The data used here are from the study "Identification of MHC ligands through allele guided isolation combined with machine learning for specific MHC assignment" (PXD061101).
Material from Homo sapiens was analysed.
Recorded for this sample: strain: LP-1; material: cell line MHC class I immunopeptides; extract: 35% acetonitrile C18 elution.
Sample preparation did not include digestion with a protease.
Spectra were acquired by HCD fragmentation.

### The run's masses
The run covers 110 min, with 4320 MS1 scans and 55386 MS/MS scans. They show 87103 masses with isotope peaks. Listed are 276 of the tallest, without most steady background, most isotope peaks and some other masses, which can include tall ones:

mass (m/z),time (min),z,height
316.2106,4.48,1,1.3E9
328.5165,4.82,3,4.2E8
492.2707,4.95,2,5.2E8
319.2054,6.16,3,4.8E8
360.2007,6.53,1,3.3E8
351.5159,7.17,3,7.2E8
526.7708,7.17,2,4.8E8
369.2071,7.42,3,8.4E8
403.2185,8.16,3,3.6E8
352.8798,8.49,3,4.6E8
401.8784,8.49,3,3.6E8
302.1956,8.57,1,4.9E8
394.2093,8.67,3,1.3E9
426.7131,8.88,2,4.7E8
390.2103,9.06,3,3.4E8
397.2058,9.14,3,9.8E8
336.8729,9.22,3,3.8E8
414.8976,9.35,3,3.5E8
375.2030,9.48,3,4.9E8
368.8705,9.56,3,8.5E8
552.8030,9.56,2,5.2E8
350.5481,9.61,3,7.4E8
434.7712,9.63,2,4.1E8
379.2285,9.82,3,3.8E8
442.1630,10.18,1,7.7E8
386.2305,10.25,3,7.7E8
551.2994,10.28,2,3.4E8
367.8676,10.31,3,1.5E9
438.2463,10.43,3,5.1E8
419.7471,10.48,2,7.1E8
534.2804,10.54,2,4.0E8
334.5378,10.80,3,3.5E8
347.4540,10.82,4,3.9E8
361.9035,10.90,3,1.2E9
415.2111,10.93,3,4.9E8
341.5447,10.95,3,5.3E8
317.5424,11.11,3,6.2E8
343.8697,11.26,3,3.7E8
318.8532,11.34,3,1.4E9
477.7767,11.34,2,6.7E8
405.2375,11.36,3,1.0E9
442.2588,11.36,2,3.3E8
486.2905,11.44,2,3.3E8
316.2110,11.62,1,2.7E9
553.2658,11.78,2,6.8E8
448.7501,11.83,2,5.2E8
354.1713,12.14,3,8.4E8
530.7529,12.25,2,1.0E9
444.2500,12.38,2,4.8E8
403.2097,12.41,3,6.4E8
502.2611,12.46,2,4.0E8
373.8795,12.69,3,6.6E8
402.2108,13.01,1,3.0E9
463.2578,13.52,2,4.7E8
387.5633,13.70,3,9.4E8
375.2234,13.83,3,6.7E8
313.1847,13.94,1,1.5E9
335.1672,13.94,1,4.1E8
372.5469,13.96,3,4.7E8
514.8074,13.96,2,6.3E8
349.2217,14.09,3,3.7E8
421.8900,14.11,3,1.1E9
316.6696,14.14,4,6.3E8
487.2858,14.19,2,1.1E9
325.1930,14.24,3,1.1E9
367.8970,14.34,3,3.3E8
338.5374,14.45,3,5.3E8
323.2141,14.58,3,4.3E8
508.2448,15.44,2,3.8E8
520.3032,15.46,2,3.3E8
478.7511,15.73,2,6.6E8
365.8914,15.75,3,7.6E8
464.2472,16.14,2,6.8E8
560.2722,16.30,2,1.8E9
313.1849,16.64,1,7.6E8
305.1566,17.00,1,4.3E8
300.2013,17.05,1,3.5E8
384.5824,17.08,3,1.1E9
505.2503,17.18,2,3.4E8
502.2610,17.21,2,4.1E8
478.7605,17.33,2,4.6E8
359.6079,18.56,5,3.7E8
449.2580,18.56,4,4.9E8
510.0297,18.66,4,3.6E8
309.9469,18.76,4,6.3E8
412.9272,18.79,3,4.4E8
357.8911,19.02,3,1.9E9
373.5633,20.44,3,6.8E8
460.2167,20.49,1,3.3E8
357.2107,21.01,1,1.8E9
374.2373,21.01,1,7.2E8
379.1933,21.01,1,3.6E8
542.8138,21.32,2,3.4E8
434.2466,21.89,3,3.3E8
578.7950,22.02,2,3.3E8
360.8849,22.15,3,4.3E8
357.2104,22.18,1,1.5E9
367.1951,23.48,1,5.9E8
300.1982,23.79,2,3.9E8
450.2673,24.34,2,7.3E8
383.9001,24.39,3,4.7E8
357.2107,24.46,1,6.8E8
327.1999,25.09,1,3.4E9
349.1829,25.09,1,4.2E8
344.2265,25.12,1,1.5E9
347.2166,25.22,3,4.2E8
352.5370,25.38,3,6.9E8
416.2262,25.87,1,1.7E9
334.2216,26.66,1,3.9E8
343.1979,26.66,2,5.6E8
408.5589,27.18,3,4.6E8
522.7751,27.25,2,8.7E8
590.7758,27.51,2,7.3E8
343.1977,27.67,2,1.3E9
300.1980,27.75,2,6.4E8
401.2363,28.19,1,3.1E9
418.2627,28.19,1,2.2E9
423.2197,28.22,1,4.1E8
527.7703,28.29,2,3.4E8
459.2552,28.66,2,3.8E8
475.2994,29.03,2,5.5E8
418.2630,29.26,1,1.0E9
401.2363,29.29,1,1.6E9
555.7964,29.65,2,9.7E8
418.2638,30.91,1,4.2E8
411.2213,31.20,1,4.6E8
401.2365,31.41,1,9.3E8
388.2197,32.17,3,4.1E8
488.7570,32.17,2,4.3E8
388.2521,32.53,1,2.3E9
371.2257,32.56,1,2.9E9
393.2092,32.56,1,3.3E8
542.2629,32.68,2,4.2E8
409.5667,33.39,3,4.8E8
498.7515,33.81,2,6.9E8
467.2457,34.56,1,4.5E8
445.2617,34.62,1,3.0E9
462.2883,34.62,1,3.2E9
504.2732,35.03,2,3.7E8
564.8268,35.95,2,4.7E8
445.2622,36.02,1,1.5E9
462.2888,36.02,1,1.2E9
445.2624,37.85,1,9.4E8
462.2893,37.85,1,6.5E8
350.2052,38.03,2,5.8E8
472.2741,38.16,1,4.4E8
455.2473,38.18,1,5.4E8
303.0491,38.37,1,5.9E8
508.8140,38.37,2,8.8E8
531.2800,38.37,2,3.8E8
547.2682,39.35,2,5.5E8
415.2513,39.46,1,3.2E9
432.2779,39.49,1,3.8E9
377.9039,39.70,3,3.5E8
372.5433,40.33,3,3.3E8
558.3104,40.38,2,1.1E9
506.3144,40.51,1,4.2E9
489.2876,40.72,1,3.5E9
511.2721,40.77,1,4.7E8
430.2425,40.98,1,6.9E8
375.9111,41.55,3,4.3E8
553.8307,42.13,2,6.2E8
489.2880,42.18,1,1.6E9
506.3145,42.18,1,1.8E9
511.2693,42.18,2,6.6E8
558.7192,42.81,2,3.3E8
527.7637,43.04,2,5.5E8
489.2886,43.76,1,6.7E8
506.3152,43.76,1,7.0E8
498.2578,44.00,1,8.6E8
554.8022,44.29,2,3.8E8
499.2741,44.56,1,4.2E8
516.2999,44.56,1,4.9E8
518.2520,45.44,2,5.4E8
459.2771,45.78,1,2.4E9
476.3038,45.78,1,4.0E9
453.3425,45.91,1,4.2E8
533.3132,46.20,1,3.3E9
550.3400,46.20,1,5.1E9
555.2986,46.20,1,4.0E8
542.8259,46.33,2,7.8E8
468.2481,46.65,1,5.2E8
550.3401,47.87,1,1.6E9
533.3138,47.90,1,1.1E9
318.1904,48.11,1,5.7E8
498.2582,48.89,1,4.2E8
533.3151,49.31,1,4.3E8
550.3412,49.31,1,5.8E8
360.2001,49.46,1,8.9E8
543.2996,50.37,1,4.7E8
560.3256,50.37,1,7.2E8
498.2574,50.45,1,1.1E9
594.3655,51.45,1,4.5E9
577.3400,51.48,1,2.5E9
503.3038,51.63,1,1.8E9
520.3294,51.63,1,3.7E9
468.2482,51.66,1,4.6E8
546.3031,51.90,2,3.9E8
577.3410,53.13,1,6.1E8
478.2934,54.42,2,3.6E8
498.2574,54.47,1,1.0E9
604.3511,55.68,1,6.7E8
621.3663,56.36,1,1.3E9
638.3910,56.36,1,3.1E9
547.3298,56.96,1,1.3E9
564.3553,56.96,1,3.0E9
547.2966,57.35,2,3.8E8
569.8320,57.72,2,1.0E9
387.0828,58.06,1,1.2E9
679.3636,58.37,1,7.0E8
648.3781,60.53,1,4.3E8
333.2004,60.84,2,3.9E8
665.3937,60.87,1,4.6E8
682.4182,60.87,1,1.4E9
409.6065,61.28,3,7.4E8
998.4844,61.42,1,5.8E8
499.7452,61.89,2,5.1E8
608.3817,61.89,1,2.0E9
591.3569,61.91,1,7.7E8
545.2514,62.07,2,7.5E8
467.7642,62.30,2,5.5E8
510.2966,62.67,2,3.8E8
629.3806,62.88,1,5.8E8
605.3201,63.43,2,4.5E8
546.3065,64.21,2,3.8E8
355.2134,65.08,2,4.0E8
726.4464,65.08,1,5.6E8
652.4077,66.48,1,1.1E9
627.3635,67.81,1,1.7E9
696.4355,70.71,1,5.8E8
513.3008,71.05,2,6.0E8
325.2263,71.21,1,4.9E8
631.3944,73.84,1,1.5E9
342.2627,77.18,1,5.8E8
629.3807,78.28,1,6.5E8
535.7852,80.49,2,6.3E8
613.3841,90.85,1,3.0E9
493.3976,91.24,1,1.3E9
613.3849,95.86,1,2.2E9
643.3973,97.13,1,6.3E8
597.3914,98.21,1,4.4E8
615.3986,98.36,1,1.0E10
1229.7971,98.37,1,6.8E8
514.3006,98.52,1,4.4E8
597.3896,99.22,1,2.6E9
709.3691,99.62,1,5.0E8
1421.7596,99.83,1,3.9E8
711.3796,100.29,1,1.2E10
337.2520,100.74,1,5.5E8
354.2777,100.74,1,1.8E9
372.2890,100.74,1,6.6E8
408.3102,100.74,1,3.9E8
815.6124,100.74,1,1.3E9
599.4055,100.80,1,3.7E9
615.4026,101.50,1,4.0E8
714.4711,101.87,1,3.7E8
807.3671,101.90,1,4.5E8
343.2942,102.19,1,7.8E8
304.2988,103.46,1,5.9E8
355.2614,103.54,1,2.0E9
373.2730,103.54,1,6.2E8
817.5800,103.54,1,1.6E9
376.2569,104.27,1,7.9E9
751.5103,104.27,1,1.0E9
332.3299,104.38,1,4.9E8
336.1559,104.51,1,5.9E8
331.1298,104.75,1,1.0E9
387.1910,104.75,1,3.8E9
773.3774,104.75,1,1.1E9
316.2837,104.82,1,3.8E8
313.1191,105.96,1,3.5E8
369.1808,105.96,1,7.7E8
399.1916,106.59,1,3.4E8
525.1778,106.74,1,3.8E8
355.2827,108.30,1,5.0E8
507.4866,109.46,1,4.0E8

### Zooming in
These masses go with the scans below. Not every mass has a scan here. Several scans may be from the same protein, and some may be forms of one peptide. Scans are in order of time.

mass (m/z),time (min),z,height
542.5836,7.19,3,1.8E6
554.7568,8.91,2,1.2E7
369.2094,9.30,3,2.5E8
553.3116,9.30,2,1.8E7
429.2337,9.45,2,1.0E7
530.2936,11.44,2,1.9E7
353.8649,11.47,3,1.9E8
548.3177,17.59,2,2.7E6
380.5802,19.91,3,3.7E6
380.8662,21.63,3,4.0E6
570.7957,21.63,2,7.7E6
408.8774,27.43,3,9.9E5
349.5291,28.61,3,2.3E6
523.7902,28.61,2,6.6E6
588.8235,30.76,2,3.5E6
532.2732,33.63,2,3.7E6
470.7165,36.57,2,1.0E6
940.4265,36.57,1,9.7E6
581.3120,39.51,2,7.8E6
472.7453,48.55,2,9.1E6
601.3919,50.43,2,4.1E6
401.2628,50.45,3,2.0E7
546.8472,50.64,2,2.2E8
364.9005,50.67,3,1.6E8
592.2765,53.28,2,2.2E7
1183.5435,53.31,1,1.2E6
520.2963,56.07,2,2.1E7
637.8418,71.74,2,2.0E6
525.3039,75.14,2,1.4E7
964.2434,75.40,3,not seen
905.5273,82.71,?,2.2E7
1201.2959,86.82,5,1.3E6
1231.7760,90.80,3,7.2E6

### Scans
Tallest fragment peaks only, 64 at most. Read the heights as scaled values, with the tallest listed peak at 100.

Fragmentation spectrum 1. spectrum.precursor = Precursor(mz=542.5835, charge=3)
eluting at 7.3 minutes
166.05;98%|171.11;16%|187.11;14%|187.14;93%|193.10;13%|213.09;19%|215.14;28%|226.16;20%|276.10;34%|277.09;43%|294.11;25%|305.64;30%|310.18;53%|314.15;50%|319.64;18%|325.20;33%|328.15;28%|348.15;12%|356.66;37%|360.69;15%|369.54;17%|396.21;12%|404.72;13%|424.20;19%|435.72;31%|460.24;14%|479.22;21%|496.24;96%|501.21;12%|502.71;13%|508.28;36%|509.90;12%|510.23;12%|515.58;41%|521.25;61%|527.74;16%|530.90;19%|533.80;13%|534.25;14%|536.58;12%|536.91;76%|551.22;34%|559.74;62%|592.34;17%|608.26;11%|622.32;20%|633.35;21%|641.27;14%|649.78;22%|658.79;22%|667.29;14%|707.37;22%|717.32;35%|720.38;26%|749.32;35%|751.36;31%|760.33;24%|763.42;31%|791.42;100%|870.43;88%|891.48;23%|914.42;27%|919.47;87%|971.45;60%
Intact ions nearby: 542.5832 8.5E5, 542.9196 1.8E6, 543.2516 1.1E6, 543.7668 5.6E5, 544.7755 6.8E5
Fragment annotation:
ion	m/z
y2	310.18
y4	508.28
y5	622.32
y6	751.36
y7	914.42
y8	971.45
y12²⁺	749.32
b5²⁺	328.15
b6²⁺	356.66
b8²⁺	502.71
b9²⁺	559.74
b10²⁺	608.26
b11²⁺	658.79
y11-NH3²⁺	667.29
y12-CH4SO²⁺	717.32
b4-NH3	501.21
b5-NH3²⁺	319.64
b6-NH3²⁺	348.15
b9-NH3²⁺	551.22
b11-H2O²⁺	649.78
precursor-CH4SO³⁺	521.25
precursor-H2O³⁺	536.58
precursor-NH3³⁺	536.91
Top candidate: KM[Oxidation]QNHGYENPTYK (near certain)

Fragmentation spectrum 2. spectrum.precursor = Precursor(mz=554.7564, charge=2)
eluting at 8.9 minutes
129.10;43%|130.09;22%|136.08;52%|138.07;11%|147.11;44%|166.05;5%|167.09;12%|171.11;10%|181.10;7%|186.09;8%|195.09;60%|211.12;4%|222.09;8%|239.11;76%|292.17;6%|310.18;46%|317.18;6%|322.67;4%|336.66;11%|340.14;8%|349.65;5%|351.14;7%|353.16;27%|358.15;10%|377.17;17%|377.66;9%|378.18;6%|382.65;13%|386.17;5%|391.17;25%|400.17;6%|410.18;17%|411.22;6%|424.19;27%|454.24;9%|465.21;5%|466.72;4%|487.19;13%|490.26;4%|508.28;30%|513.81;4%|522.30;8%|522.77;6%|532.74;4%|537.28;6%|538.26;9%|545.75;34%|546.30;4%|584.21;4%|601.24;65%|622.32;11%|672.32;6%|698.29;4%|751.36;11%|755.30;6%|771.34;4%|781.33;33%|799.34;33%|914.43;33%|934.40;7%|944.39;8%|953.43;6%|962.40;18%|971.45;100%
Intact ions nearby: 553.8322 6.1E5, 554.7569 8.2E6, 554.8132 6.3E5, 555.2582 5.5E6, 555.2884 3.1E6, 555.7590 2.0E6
Compared with scan 1, the neutral mass is about 517.23 Da lighter. Recurring here: scan 1's y2, y4, y5, y6, y7 and y8. Shifted by that mass, divided by the ion's charge: scan 1's b10²⁺ to 349.65 (b6²⁺ here), b11²⁺ to 400.17 (b7²⁺ here).
Fragment annotation:
ion	m/z
y1	147.11
y2	310.18
y3	411.22
y4	508.28
y5	622.32
y6	751.36
y7	914.43
y8	971.45
b2	195.09
b3	358.15
b4	487.19
b5	601.24
b6	698.29
b6²⁺	349.65
b7	799.34
b7²⁺	400.17
b8	962.40
y1-H2O	129.10
y1-NH3	130.09
y2-H2O	292.17
y4-H2O	490.26
y8-H2O	953.43
b3-H2O	340.14
b5-NH3	584.21
b7-H2O	781.33
b7-H2O²⁺	391.17
b8-H2O	944.39
a2	167.09
a7	771.34
a8	934.40
precursor-H2O²⁺	545.75
immonium Y	136.08
Top candidate: HGYENPTYK (near certain)

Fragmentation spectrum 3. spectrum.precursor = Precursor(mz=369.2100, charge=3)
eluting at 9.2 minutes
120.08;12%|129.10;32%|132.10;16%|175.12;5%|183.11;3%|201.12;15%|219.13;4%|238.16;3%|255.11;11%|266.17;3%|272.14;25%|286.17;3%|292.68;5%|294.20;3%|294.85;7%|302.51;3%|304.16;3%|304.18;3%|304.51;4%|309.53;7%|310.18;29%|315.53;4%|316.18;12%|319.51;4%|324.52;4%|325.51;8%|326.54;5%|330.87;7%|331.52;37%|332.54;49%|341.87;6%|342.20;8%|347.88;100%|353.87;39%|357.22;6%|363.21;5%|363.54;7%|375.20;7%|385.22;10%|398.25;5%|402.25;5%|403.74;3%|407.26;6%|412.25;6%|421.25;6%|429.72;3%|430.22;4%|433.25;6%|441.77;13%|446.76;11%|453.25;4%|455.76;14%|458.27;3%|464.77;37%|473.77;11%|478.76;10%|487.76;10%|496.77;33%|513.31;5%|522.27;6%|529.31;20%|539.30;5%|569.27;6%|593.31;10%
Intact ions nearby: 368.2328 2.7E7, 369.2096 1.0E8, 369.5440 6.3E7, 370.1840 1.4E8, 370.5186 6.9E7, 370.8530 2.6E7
Fragment annotation:
ion	m/z
y1	132.10
y2	219.13
y4	522.27
y5	593.31
y8³⁺	330.87
b2	272.14
b3	385.22
b4	513.31
b5²⁺	292.68
b8²⁺	487.76
y2-H2O	201.12
y4-CH4SO	458.27
y5-CH4SO	529.31
b2-NH3	255.11
b8-H2O²⁺	478.76
a3	357.22
precursor-CH4SO³⁺	347.88
precursor-H2O³⁺	363.21
precursor-NH3³⁺	363.54
Top candidate: DRIKARM[Oxidation]SL (near certain)

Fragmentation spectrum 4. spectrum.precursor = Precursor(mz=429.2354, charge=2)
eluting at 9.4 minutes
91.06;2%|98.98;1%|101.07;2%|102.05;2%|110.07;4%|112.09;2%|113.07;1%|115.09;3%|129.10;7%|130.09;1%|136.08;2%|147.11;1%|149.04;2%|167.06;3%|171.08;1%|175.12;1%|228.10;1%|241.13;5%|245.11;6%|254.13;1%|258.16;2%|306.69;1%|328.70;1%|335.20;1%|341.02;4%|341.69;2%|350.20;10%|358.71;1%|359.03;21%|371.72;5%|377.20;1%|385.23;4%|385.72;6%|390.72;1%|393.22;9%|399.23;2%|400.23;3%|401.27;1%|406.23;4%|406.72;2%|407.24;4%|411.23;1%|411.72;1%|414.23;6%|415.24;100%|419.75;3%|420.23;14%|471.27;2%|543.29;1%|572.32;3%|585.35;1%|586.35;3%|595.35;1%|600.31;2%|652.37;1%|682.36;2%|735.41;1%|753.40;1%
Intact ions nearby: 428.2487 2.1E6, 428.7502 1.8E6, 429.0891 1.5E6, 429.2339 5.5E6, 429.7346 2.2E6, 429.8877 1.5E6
Fragment annotation: no assignments
Top candidate: not identified

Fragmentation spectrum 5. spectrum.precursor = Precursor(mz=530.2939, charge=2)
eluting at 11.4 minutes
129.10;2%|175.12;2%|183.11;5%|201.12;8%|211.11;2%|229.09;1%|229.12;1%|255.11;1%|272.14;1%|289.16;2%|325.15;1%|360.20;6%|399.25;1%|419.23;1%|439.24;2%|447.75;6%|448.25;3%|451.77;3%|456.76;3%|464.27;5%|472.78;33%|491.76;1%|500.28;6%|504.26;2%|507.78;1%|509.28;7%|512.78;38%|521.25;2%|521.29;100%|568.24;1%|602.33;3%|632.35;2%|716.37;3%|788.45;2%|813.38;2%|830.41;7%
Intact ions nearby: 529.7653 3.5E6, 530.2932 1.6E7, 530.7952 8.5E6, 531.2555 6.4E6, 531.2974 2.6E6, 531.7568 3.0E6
Fragment annotation:
ion	m/z
y4	419.23
y6	632.35
y7	788.45
y8²⁺	472.78
b2	272.14
b8²⁺	447.75
y8-NH3²⁺	464.27
b2-NH3	255.11
b8-NH3²⁺	439.24
precursor-H2O²⁺	521.29
Top candidate: DRRGRPVGF (near certain)
Probable second peptide in the scan: EVNNELANR (2+, m/z 529.77): y1 175.12, b2 229.12, y2 289.16, y3 360.20, y5 602.33, y6 716.37, y7 830.41

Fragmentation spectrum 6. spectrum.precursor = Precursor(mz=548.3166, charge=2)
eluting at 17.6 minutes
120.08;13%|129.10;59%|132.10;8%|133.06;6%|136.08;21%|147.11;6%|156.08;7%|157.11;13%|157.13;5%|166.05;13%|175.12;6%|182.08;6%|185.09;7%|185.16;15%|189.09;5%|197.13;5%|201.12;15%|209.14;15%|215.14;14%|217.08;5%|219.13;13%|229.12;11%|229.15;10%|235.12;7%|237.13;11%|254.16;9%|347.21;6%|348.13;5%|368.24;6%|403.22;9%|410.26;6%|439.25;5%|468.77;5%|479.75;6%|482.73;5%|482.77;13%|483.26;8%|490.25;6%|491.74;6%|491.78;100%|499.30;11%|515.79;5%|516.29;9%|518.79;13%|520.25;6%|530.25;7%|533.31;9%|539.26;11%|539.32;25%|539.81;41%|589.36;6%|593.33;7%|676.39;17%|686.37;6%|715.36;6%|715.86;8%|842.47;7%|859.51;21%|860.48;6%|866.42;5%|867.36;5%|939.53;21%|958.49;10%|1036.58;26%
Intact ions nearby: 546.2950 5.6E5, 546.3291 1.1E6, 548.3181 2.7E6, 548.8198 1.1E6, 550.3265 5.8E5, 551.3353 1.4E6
Fragment annotation:
ion	m/z
y1	132.10
y2	219.13
y4	403.22
y5	490.25
y7	686.37
y8	842.47
y9	939.53
b2	254.16
b3	410.26
b6²⁺	347.21
b8²⁺	439.25
b9²⁺	482.77
y2-H2O	201.12
b2-NH3	237.13
b5-NH3	589.36
b6-NH3	676.39
b8-NH3	860.48
precursor-H2O²⁺	539.32
precursor-NH3²⁺	539.81
Top candidate: RPRPVSPSSL (near certain)

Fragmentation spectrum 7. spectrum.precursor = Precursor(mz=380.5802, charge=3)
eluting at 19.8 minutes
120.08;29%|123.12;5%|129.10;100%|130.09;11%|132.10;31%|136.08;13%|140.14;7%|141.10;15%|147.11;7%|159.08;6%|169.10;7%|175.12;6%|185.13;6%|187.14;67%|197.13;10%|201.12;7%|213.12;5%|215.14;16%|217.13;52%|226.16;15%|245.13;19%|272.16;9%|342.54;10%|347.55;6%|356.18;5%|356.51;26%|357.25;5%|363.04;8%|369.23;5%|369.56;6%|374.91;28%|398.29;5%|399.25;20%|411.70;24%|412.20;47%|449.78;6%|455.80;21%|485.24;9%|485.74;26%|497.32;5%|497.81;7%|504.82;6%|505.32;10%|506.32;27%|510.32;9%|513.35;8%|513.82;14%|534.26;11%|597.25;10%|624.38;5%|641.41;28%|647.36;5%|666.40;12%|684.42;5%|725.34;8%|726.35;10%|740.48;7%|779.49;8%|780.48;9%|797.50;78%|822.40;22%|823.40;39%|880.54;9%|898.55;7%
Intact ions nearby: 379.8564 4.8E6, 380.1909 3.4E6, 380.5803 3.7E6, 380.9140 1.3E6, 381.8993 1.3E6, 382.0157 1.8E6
Fragment annotation:
ion	m/z
y1	132.10
y3	357.25
y4	513.35
y5	641.41
y6	740.48
y7	797.50
y7²⁺	399.25
y8²⁺	455.80
y9²⁺	506.32
b8	880.54
b9²⁺	504.82
y5-NH3	624.38
y7-NH3	780.48
y9-H2O²⁺	497.32
y9-NH3²⁺	497.81
b2-NH3	213.12
precursor-NH3³⁺	374.91
int. TLG	272.16
int. QRPK	510.32
Top candidate: KTLGVQRPKL (near certain)

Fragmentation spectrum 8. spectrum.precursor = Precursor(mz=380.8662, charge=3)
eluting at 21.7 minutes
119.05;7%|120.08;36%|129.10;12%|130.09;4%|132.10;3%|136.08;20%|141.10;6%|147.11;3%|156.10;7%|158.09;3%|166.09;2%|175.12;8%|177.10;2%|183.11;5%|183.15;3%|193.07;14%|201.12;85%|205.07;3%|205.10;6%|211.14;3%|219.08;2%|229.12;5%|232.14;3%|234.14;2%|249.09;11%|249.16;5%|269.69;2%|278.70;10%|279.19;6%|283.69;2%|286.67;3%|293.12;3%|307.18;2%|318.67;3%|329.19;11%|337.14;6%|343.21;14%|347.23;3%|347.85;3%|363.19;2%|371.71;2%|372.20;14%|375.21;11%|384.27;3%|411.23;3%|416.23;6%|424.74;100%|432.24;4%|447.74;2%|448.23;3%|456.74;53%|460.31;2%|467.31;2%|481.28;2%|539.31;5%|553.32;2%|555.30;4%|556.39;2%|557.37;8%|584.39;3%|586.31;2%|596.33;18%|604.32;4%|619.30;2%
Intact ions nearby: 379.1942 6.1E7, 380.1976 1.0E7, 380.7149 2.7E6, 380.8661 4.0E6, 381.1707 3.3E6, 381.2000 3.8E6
Fragment annotation:
ion	m/z
y1	175.12
y2	232.14
y5²⁺	318.67
y6²⁺	375.21
y7²⁺	456.74
b2	229.12
y1-NH3	158.09
y4-CH4SO	416.23
y5-NH3	619.30
y5-CH4SO²⁺	286.67
y6-CH4SO²⁺	343.21
y7-CH4SO²⁺	424.74
y7-H2O²⁺	447.74
y7-NH3²⁺	448.23
a2	201.12
immonium Y	136.08
Top candidate: DIYLRM[Oxidation]TGR (near certain)

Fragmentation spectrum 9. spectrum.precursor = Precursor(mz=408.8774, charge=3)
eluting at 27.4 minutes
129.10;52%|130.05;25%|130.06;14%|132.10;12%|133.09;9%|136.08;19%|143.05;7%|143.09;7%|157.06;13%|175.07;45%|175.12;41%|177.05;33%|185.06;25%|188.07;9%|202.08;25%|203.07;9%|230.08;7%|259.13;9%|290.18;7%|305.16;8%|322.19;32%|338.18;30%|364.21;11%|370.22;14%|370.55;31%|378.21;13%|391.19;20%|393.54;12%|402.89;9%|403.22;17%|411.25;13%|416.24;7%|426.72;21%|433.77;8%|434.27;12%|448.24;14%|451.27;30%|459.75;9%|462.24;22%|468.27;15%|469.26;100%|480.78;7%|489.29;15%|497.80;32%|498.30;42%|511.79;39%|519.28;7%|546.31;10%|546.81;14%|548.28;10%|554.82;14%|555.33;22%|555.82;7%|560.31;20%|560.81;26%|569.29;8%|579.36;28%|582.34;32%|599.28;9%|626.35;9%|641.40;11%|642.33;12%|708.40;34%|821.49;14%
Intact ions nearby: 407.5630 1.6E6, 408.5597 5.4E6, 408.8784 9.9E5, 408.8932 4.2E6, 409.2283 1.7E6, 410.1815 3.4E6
Fragment annotation:
ion	m/z
y1	175.12
y2	338.18
y3	451.27
y4	579.36
y4²⁺	290.18
y5	708.40
y6	821.49
y6²⁺	411.25
y7²⁺	468.27
y8²⁺	511.79
b2	203.07
y7-NH3²⁺	459.75
b2-H2O	185.06
a2	175.07
immonium Y	136.08
Top candidate: DSSNLEKIYR (near certain)

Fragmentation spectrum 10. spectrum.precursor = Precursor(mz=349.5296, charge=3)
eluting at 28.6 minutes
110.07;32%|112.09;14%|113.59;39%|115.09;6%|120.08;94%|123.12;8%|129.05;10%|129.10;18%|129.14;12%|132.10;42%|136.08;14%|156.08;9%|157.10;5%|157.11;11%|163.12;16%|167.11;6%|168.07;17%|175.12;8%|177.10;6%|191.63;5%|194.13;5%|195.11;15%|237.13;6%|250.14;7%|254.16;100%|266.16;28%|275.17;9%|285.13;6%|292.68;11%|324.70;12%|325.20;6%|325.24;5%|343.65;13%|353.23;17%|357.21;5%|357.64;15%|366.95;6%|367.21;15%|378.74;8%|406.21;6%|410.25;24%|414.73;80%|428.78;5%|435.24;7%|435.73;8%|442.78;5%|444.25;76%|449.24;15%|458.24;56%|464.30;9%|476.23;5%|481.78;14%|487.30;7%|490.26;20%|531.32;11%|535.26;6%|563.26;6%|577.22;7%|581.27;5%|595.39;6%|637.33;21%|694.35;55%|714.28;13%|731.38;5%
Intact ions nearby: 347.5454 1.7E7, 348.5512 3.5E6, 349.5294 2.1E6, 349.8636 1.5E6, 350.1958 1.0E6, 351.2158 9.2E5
Fragment annotation:
ion	m/z
y1	132.10
y4	490.26
y5	637.33
y6	694.35
b2	254.16
b3	353.23
b4	410.25
b6²⁺	357.21
b7²⁺	414.73
b8²⁺	458.24
b2-NH3	237.13
b7-NH3²⁺	406.21
b8-H2O²⁺	449.24
a3	325.24
int. VG-CO	129.10
int. VG	157.10
int. GFRD	476.23
immonium R-NH3	112.09
immonium F	120.08
Top candidate: RPVGFRDSL (near certain)

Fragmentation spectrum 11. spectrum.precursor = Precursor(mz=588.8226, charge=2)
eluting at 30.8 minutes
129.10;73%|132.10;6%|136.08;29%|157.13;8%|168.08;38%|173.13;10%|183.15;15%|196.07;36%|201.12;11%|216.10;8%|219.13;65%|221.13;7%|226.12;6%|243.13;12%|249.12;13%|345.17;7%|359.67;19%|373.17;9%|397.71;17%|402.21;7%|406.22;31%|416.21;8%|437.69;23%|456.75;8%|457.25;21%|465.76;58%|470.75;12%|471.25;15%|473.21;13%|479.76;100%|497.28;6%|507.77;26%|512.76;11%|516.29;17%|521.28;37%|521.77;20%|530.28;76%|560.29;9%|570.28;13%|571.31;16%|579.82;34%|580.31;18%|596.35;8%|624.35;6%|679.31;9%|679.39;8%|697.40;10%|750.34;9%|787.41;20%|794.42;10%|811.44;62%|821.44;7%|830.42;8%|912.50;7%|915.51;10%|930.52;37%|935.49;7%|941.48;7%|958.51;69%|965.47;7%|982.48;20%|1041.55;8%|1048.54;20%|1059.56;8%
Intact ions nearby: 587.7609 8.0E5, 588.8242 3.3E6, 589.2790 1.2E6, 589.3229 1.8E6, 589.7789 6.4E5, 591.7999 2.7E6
Fragment annotation:
ion	m/z
y2	219.13
y9	1048.54
b4	497.28
b5	596.35
b6	697.40
b7	811.44
b7²⁺	406.22
b8	958.51
b8²⁺	479.76
b9	1059.56
b9²⁺	530.28
y2-H2O	201.12
b6-H2O	679.39
b7-NH3	794.42
b7-NH3²⁺	397.71
b8-NH3	941.48
b8-H2O²⁺	470.75
b8-NH3²⁺	471.25
b9-H2O	1041.55
b9-H2O²⁺	521.28
b9-NH3²⁺	521.77
a8	930.52
precursor-H2O²⁺	579.82
precursor-NH3²⁺	580.31
int. TN	216.10
int. FT-CO	221.13
int. FT	249.12
Top candidate: KPRDVTNFTV (near certain)

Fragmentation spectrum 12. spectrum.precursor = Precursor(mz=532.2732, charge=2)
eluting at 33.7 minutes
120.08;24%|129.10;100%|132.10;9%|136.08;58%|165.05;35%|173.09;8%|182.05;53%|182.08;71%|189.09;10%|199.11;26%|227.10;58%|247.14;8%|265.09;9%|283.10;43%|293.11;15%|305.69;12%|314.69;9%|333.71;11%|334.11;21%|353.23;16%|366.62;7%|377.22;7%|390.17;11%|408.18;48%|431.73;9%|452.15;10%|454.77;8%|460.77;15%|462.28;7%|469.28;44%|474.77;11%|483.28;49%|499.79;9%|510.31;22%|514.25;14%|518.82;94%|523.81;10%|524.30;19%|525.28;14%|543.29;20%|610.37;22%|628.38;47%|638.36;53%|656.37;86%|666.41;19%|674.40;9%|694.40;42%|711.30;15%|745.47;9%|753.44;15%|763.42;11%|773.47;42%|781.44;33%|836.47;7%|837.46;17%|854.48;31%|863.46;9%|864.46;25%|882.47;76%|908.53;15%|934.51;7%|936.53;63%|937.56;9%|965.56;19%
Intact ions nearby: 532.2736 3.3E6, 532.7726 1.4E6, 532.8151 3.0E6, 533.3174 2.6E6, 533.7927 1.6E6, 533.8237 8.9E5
Fragment annotation:
ion	m/z
y1	182.08
y3	408.18
y7	863.46
b5	543.29
b6	656.37
b7²⁺	377.22
b8	882.47
y2-H2O	293.11
y3-H2O	390.17
b5-H2O	525.28
b6-H2O	638.36
b8-H2O	864.46
a2	173.09
a6	628.38
a8	854.48
immonium Y	136.08
Top candidate: EAVRSIPEY (near certain)

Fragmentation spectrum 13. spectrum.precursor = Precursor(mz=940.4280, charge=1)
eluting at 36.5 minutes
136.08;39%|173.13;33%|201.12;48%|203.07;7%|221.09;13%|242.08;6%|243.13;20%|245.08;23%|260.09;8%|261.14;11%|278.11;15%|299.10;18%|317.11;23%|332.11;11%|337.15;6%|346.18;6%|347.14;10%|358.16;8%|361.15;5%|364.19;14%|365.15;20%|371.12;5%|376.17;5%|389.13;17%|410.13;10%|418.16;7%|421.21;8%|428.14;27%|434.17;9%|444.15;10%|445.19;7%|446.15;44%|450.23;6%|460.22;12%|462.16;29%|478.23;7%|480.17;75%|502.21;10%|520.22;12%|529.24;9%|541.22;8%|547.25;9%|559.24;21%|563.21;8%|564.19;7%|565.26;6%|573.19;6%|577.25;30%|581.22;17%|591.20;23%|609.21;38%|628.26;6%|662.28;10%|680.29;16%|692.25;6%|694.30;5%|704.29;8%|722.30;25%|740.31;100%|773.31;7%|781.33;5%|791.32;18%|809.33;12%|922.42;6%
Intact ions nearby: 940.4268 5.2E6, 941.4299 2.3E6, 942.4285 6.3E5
Fragment annotation:
ion	m/z
y2	261.14
y3	376.17
y5	520.22
y6	577.25
y7	740.31
b2	201.12
b3	364.19
b4	421.21
b5	478.23
b6	565.26
b7	680.29
b8	809.33
y2-H2O	243.13
y3-H2O	358.16
y4-H2O	445.19
y5-H2O	502.21
y6-H2O	559.24
y7-H2O	722.30
b5-H2O	460.22
b6-H2O	547.25
b7-H2O	662.28
b8-H2O	791.32
a2	173.13
a5	450.23
a8	781.33
precursor-H2O	922.42
int. SD	203.07
int. YG	221.09
int. GSD-H2O	242.08
int. DE	245.08
int. GSD	260.09
int. YGG	278.11
int. GGSD	317.11
int. SDE	332.11
int. YGGS	365.15
int. GSDE	389.13
immonium Y	136.08
Top candidate: TVYGGSDEL (near certain)

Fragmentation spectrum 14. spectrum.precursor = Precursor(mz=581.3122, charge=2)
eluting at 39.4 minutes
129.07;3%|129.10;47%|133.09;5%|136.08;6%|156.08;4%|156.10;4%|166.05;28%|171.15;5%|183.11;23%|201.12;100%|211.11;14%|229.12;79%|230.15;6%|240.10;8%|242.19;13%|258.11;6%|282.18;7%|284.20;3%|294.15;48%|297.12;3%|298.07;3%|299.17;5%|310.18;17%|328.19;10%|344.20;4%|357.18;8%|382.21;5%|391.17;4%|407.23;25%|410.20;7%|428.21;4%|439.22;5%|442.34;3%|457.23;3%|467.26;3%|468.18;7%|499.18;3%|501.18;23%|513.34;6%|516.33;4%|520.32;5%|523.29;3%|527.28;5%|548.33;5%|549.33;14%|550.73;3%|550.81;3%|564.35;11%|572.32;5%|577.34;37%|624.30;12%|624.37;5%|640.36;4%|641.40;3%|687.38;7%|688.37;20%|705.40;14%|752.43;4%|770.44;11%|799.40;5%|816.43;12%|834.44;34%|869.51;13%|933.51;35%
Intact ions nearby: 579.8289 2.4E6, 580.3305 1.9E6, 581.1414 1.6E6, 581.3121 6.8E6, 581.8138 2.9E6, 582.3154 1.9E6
Fragment annotation:
ion	m/z
y1	166.05
y2	294.15
y3	407.23
y4	520.32
y5	577.34
y6	705.40
y7	834.44
y8	933.51
y8²⁺	467.26
b2	229.12
b3	328.19
b4	457.23
y2-CH4SO	230.15
y5-CH4SO	513.34
y6-NH3	688.37
y7-CH4SO	770.44
y7-H2O	816.43
y8-CH4SO	869.51
b2-H2O	211.11
b3-H2O	310.18
b4-H2O	439.22
b6-H2O	624.30
a2	201.12
int. EQ-H2O	240.10
int. LK	242.19
int. EQ	258.11
int. GLL	284.20
int. QGL	299.17
int. VEQ	357.18
int. EQGL	428.21
Top candidate: EVVEQGLLKM[Oxidation] (near certain)

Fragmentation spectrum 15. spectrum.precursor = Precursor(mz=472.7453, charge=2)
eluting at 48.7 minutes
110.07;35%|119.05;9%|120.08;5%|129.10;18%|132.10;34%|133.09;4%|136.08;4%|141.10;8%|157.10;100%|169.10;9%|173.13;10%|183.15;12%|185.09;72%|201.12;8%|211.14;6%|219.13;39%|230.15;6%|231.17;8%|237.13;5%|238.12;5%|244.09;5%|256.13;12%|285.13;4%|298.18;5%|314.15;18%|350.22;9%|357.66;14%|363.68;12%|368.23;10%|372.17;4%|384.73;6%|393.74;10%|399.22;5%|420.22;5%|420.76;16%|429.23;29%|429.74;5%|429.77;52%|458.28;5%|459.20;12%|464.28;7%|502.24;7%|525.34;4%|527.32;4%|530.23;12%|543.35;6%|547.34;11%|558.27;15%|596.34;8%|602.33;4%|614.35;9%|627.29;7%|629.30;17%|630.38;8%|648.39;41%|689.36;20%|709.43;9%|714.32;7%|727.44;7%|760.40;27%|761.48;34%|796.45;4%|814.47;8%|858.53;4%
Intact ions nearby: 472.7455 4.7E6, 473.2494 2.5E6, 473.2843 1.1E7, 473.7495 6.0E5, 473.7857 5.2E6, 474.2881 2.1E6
Fragment annotation:
ion	m/z
y1	132.10
y2	231.17
y3	368.23
y5	602.33
y6	689.36
y7	760.40
y8²⁺	429.23
b2	185.09
b3	256.13
b7	714.32
b7²⁺	357.66
y8-H2O²⁺	420.22
b3-H2O	238.12
a2	157.10
int. PA-CO	141.10
int. PA	169.10
int. HV	237.13
int. FH	285.13
int. SFH	372.17
int. SSFH	459.20
int. PASSFH	627.29
immonium H	110.07
immonium F	120.08
Top candidate: SPASSFHVL (near certain)
Probable second peptide in the scan: SPLTKSISL (2+, m/z 473.28): y2 219.13, b3 298.18, b4 399.22, b5 527.32, y5 547.34, b6 614.35, y6 648.39, b7 727.44, y7 761.48, b8 814.47, y8 858.53

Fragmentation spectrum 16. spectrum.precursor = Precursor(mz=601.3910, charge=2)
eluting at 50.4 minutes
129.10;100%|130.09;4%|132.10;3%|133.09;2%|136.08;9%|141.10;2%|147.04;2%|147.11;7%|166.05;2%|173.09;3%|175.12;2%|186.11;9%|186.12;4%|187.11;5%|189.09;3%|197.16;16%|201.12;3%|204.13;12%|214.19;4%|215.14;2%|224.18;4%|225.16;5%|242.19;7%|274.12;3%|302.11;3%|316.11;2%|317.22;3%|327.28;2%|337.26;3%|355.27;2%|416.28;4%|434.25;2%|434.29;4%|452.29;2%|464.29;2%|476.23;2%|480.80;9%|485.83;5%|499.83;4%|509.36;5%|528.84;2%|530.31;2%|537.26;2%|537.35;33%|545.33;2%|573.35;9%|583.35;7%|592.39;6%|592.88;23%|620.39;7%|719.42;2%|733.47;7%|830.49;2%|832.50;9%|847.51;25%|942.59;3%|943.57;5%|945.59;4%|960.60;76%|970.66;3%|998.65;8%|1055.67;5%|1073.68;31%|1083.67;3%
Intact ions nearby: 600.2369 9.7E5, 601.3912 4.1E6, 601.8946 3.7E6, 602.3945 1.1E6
Fragment annotation:
ion	m/z
y1	147.11
y2	204.13
y3	317.22
y4	464.29
y5	620.39
y6	733.47
y7	847.51
y8	960.60
y8²⁺	480.80
y9	1073.68
y9²⁺	537.35
b2	242.19
b3	355.27
b8	998.65
b8²⁺	499.83
b9	1055.67
y1-H2O	129.10
y1-NH3	130.09
y2-H2O	186.12
y2-NH3	187.11
y7-NH3	830.49
y8-NH3	943.57
y9-NH3²⁺	528.84
b2-H2O	224.18
b2-NH3	225.16
b3-H2O	337.26
b4-NH3	452.29
b7-H2O²⁺	434.29
a2	214.19
a3	327.28
precursor-H2O²⁺	592.39
precursor-NH3²⁺	592.88
Top candidate: KILNLRFLGK (near certain)

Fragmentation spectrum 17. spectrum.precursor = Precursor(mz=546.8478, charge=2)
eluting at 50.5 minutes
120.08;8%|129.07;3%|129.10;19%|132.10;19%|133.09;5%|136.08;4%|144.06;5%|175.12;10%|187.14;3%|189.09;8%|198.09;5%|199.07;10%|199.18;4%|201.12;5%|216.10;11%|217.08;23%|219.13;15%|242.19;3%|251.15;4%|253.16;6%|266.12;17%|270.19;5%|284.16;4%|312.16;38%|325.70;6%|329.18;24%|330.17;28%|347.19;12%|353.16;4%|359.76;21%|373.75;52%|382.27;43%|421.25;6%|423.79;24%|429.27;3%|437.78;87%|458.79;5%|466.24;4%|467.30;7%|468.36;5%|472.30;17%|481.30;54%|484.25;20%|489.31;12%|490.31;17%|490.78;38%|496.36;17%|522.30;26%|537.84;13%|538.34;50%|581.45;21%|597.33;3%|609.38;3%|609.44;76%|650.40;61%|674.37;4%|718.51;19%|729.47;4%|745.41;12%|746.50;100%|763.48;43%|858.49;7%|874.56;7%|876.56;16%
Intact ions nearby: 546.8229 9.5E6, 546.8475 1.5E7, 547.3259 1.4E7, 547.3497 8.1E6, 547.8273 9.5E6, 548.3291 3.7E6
Fragment annotation:
ion	m/z
y1	132.10
y2	219.13
y3	347.19
y4	484.25
y5	597.33
y8²⁺	490.31
b2	270.19
b4	496.36
b5	609.44
b6	746.50
b6²⁺	373.75
b7	874.56
b7²⁺	437.78
b8²⁺	481.30
y2-H2O	201.12
y3-H2O	329.18
y3-NH3	330.17
y4-H2O	466.24
b2-NH3	253.16
b6-NH3	729.47
b7-NH3²⁺	429.27
b8-H2O²⁺	472.30
a4	468.36
a5	581.45
a6	718.51
precursor-H2O²⁺	537.84
precursor-NH3²⁺	538.34
int. QS-H2O	198.09
int. QS	216.10
int. IH	251.15
int. HQ	266.12
int. HQS	353.16
Top candidate: LRLLIHQSL (near certain)

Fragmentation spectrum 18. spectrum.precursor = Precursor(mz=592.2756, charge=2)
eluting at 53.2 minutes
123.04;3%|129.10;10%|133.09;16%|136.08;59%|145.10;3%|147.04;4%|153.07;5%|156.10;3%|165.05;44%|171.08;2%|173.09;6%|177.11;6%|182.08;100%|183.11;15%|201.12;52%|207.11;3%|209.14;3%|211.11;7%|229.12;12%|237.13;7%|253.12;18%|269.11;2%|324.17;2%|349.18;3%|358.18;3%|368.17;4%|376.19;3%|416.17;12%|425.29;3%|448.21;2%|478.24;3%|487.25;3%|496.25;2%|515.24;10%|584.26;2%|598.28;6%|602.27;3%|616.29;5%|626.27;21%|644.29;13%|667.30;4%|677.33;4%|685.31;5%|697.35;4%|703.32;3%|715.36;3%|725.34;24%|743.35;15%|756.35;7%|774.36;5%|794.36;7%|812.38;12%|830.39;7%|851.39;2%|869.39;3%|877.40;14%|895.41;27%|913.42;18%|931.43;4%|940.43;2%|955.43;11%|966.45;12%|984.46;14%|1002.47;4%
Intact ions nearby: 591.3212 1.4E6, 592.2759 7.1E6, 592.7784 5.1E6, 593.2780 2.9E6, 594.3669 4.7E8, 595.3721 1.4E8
Fragment annotation:
ion	m/z
y1	182.08
y2	253.12
y6	677.33
y8	955.43
b2	229.12
b3	376.19
b5	644.29
b6	743.35
b7	830.39
b8	931.43
b9	1002.47
b2-H2O	211.11
b3-H2O	358.18
b5-H2O	626.27
b6-H2O	725.34
b7-H2O	812.38
b8-H2O	913.42
b9-H2O	984.46
a2	201.12
a5	616.29
a6	715.36
int. TA-CO	145.10
int. TA	173.09
int. HV-CO	209.14
int. HV	237.13
int. MH	269.11
int. HVS	324.17
int. MHV	368.17
int. FMH	416.17
int. VFMH	515.24
immonium Y	136.08
Top candidate: EVFMHVSTAY (near certain)

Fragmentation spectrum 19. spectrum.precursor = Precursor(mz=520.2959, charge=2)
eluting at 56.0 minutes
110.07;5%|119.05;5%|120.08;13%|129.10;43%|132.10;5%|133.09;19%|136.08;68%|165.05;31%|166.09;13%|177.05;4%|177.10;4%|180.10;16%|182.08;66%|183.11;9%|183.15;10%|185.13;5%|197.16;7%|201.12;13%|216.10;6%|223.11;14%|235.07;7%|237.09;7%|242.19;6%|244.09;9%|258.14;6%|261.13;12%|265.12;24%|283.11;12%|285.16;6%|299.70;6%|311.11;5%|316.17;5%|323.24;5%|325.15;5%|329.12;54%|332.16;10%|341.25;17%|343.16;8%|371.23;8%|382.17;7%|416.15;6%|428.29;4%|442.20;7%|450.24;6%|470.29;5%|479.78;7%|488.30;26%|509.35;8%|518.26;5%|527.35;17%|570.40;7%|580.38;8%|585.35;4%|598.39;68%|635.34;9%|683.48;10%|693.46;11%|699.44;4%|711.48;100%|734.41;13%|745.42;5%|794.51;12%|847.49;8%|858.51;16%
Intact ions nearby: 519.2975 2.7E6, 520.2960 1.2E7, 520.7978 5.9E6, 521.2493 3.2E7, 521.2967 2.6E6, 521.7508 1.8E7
Fragment annotation:
ion	m/z
y1	182.08
y2	329.12
y3	442.20
b2	242.19
b3	341.25
b4	428.29
b5	527.35
b6	598.39
b6²⁺	299.70
b7	711.48
b8	858.51
y2-CH4SO	265.12
y2-H2O	311.11
y6-CH4SO	635.34
y7-CH4SO	734.41
y8-CH4SO	847.49
b3-H2O	323.24
b5-H2O	509.35
b6-H2O	580.38
b7-H2O	693.46
b8-CH4SO	794.51
a6	570.40
a7	683.48
precursor-CH4SO²⁺	488.30
int. AL	185.13
int. SVA	258.14
int. LM[Oxidation]	261.13
int. ALM[Oxidation]	332.16
int. SVAL	371.23
immonium Y	136.08
Top candidate: KLVSVALM[Oxidation]Y (near certain)

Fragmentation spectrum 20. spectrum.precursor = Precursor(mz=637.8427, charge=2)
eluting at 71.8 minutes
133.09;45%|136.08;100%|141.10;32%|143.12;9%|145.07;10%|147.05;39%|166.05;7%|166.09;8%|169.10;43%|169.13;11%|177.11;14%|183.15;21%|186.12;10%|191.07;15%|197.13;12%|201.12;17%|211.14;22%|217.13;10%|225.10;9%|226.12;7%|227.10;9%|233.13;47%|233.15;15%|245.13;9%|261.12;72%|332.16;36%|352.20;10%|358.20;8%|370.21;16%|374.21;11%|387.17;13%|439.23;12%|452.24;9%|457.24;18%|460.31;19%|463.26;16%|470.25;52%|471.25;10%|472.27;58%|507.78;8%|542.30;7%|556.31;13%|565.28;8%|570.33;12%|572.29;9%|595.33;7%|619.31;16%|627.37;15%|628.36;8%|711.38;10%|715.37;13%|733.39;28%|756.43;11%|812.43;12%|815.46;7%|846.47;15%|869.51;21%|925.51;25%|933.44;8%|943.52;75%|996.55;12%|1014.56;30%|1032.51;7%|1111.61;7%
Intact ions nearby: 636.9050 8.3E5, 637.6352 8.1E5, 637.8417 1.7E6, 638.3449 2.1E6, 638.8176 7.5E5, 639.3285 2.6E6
Fragment annotation:
ion	m/z
y2	233.15
y3	370.21
y4	457.24
y5	570.33
y6	733.39
y7	846.47
y8	943.52
y8²⁺	472.27
y9	1014.56
y9²⁺	507.78
y10	1111.61
y10²⁺	556.31
b2	261.12
b3	332.16
b5	542.30
b10²⁺	572.29
y3-H2O	352.20
y4-H2O	439.23
y6-H2O	715.37
y8-H2O	925.51
y8-H2O²⁺	463.26
y9-H2O	996.55
a2	233.13
int. PA-CO	141.10
int. PA	169.10
int. PL-CO	183.15
int. LS	201.12
int. PL	211.14
int. SH	225.10
int. PLY	374.21
int. PLYLSH	711.38
immonium Y	136.08
Top candidate: YPAPLYLSHTL (near certain)

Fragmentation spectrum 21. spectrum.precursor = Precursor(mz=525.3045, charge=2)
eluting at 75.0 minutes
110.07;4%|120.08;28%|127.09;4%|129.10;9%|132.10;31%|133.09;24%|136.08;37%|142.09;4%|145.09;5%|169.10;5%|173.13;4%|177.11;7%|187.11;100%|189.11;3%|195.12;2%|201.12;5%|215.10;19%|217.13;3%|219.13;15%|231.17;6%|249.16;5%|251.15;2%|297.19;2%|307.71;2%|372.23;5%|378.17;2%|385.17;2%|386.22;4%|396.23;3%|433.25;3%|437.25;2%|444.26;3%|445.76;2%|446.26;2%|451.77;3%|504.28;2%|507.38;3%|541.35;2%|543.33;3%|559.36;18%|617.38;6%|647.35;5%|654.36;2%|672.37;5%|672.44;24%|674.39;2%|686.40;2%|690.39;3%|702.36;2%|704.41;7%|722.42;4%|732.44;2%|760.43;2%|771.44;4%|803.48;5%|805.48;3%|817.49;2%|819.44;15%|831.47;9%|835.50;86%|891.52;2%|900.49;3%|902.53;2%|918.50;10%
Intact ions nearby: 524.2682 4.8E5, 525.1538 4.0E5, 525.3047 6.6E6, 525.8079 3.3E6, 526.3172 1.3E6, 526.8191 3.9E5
Fragment annotation:
ion	m/z
y1	132.10
y2	219.13
y5	559.36
y6	672.44
y7	835.50
b2	215.10
b3	378.17
b5	647.35
b6	760.43
b7	831.47
b8	918.50
y2-H2O	201.12
y5-H2O	541.35
y7-H2O	817.49
b8-H2O	900.49
a2	187.11
a6	732.44
a7	803.48
int. YIR	433.25
immonium Y	136.08
Top candidate: DVYIRIASL (near certain)

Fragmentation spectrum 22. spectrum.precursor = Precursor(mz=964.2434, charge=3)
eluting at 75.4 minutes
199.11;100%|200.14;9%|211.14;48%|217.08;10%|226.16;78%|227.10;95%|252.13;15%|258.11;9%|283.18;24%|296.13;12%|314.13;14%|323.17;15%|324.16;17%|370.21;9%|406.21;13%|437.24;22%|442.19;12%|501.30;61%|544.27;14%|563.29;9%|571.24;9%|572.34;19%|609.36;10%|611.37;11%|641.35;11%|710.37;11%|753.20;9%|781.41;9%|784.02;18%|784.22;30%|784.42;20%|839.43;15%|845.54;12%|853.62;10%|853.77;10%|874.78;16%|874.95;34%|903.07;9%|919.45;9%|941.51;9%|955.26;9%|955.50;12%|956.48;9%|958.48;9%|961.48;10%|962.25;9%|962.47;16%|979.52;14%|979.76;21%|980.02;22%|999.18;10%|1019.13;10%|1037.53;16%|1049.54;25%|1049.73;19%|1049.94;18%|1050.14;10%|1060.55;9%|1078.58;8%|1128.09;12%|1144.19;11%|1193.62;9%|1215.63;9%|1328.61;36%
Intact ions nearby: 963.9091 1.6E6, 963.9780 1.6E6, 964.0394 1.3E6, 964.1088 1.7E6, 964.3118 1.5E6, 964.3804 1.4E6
Fragment annotation: no assignments
Top candidate: not identified

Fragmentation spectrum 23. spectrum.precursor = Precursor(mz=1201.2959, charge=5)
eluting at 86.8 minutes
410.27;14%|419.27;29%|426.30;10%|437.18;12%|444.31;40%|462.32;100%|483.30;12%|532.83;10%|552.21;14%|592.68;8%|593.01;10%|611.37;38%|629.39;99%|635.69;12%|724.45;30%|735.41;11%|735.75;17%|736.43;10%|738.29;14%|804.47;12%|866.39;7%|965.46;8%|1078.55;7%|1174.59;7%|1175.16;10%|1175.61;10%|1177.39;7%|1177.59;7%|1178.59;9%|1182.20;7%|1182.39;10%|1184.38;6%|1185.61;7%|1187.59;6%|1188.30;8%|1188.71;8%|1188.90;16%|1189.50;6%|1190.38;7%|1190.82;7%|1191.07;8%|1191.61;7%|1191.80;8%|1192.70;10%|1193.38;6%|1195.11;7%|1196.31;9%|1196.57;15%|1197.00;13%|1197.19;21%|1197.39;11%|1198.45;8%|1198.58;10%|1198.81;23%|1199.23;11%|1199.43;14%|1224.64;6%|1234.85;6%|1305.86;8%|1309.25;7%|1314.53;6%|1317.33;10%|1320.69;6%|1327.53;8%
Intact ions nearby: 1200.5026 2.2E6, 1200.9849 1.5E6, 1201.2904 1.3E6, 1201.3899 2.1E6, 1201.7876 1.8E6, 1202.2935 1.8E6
Fragment annotation: no assignments
Top candidate: none found

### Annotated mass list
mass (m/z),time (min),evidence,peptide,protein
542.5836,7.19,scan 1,KM[Oxidation]QNHGYENPTYK,APLP2
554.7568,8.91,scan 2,HGYENPTYK,APLP2
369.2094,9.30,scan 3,DRIKARM[Oxidation]SL,SUPT5H
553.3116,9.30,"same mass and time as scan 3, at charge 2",DRIKARM[Oxidation]SL,SUPT5H
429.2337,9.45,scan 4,unassigned,-
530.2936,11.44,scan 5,DRRGRPVGF,HNRNPK
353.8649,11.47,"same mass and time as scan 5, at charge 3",DRRGRPVGF,HNRNPK
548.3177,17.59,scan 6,RPRPVSPSSL,SIK1
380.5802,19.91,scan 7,KTLGVQRPKL,MYBBP1A
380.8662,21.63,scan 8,DIYLRM[Oxidation]TGR,FAR1
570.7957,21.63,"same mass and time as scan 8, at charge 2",DIYLRM[Oxidation]TGR,FAR1
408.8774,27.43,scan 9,DSSNLEKIYR,SIK1
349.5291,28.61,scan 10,RPVGFRDSL,ITGB5
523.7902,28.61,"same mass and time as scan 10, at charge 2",RPVGFRDSL,ITGB5
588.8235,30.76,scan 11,KPRDVTNFTV,SUPT5H
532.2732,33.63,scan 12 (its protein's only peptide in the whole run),EAVRSIPEY,HLCS (rests on one peptide)
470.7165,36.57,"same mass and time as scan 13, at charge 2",TVYGGSDEL,SUPT5H
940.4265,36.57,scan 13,TVYGGSDEL,SUPT5H
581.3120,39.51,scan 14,EVVEQGLLKM[Oxidation],MYBBP1A
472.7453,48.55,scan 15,SPASSFHVL,ITGB5
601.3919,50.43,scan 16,KILNLRFLGK,SUPT5H
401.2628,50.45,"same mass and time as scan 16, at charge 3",KILNLRFLGK,SUPT5H
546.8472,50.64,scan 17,LRLLIHQSL,HNRNPK
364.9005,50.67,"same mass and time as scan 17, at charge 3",LRLLIHQSL,HNRNPK
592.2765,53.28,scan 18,EVFMHVSTAY,FAR1
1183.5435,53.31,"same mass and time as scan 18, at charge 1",EVFMHVSTAY,FAR1
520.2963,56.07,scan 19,KLVSVALM[Oxidation]Y,ADM
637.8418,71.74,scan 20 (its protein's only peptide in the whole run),YPAPLYLSHTL,SETBP1 (rests on one peptide)
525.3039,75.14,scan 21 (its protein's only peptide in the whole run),DVYIRIASL,POFUT2 (rests on one peptide)
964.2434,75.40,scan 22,unassigned,-
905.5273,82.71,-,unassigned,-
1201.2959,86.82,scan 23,unassigned,-
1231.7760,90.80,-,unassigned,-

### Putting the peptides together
- Scans 1 and 2: 2 peptides of Amyloid beta precursor like protein 2 (APLP2, Q06481). These scans cover residues 744-756 of its 763 residues.
- Scans 3, 11, 13 and 16: 4 peptides of Transcription elongation factor SPT5 (SUPT5H, O00267). These scans cover residues 153-161, 314-322, 650-659 and 1074-1083 of its 1087 residues.
- Scans 5 and 17: 2 peptides of Heterogeneous nuclear ribonucleoprotein K (HNRNPK, P61978). These scans cover residues 147-155 and 245-253 of its 463 residues.
- Scans 6 and 9: 2 peptides of Serine/threonine-protein kinase SIK1 (SIK1, P57059). These scans cover residues 64-73 and 430-439 of its 783 residues.
- Scans 7 and 14: 2 peptides of Myb-binding protein 1A (MYBBP1A, Q9BQG0). These scans cover residues 287-296 and 1140-1149 of its 1328 residues.
- Scans 8 and 18: 2 peptides of Fatty acyl-CoA reductase 1 (FAR1, Q8WVX9). These scans cover residues 146-155 and 365-373 of its 515 residues.
- Scans 10 and 15: 2 peptides of Integrin beta-5 (ITGB5, P18084). These scans cover residues 81-89 and 445-453 of its 799 residues.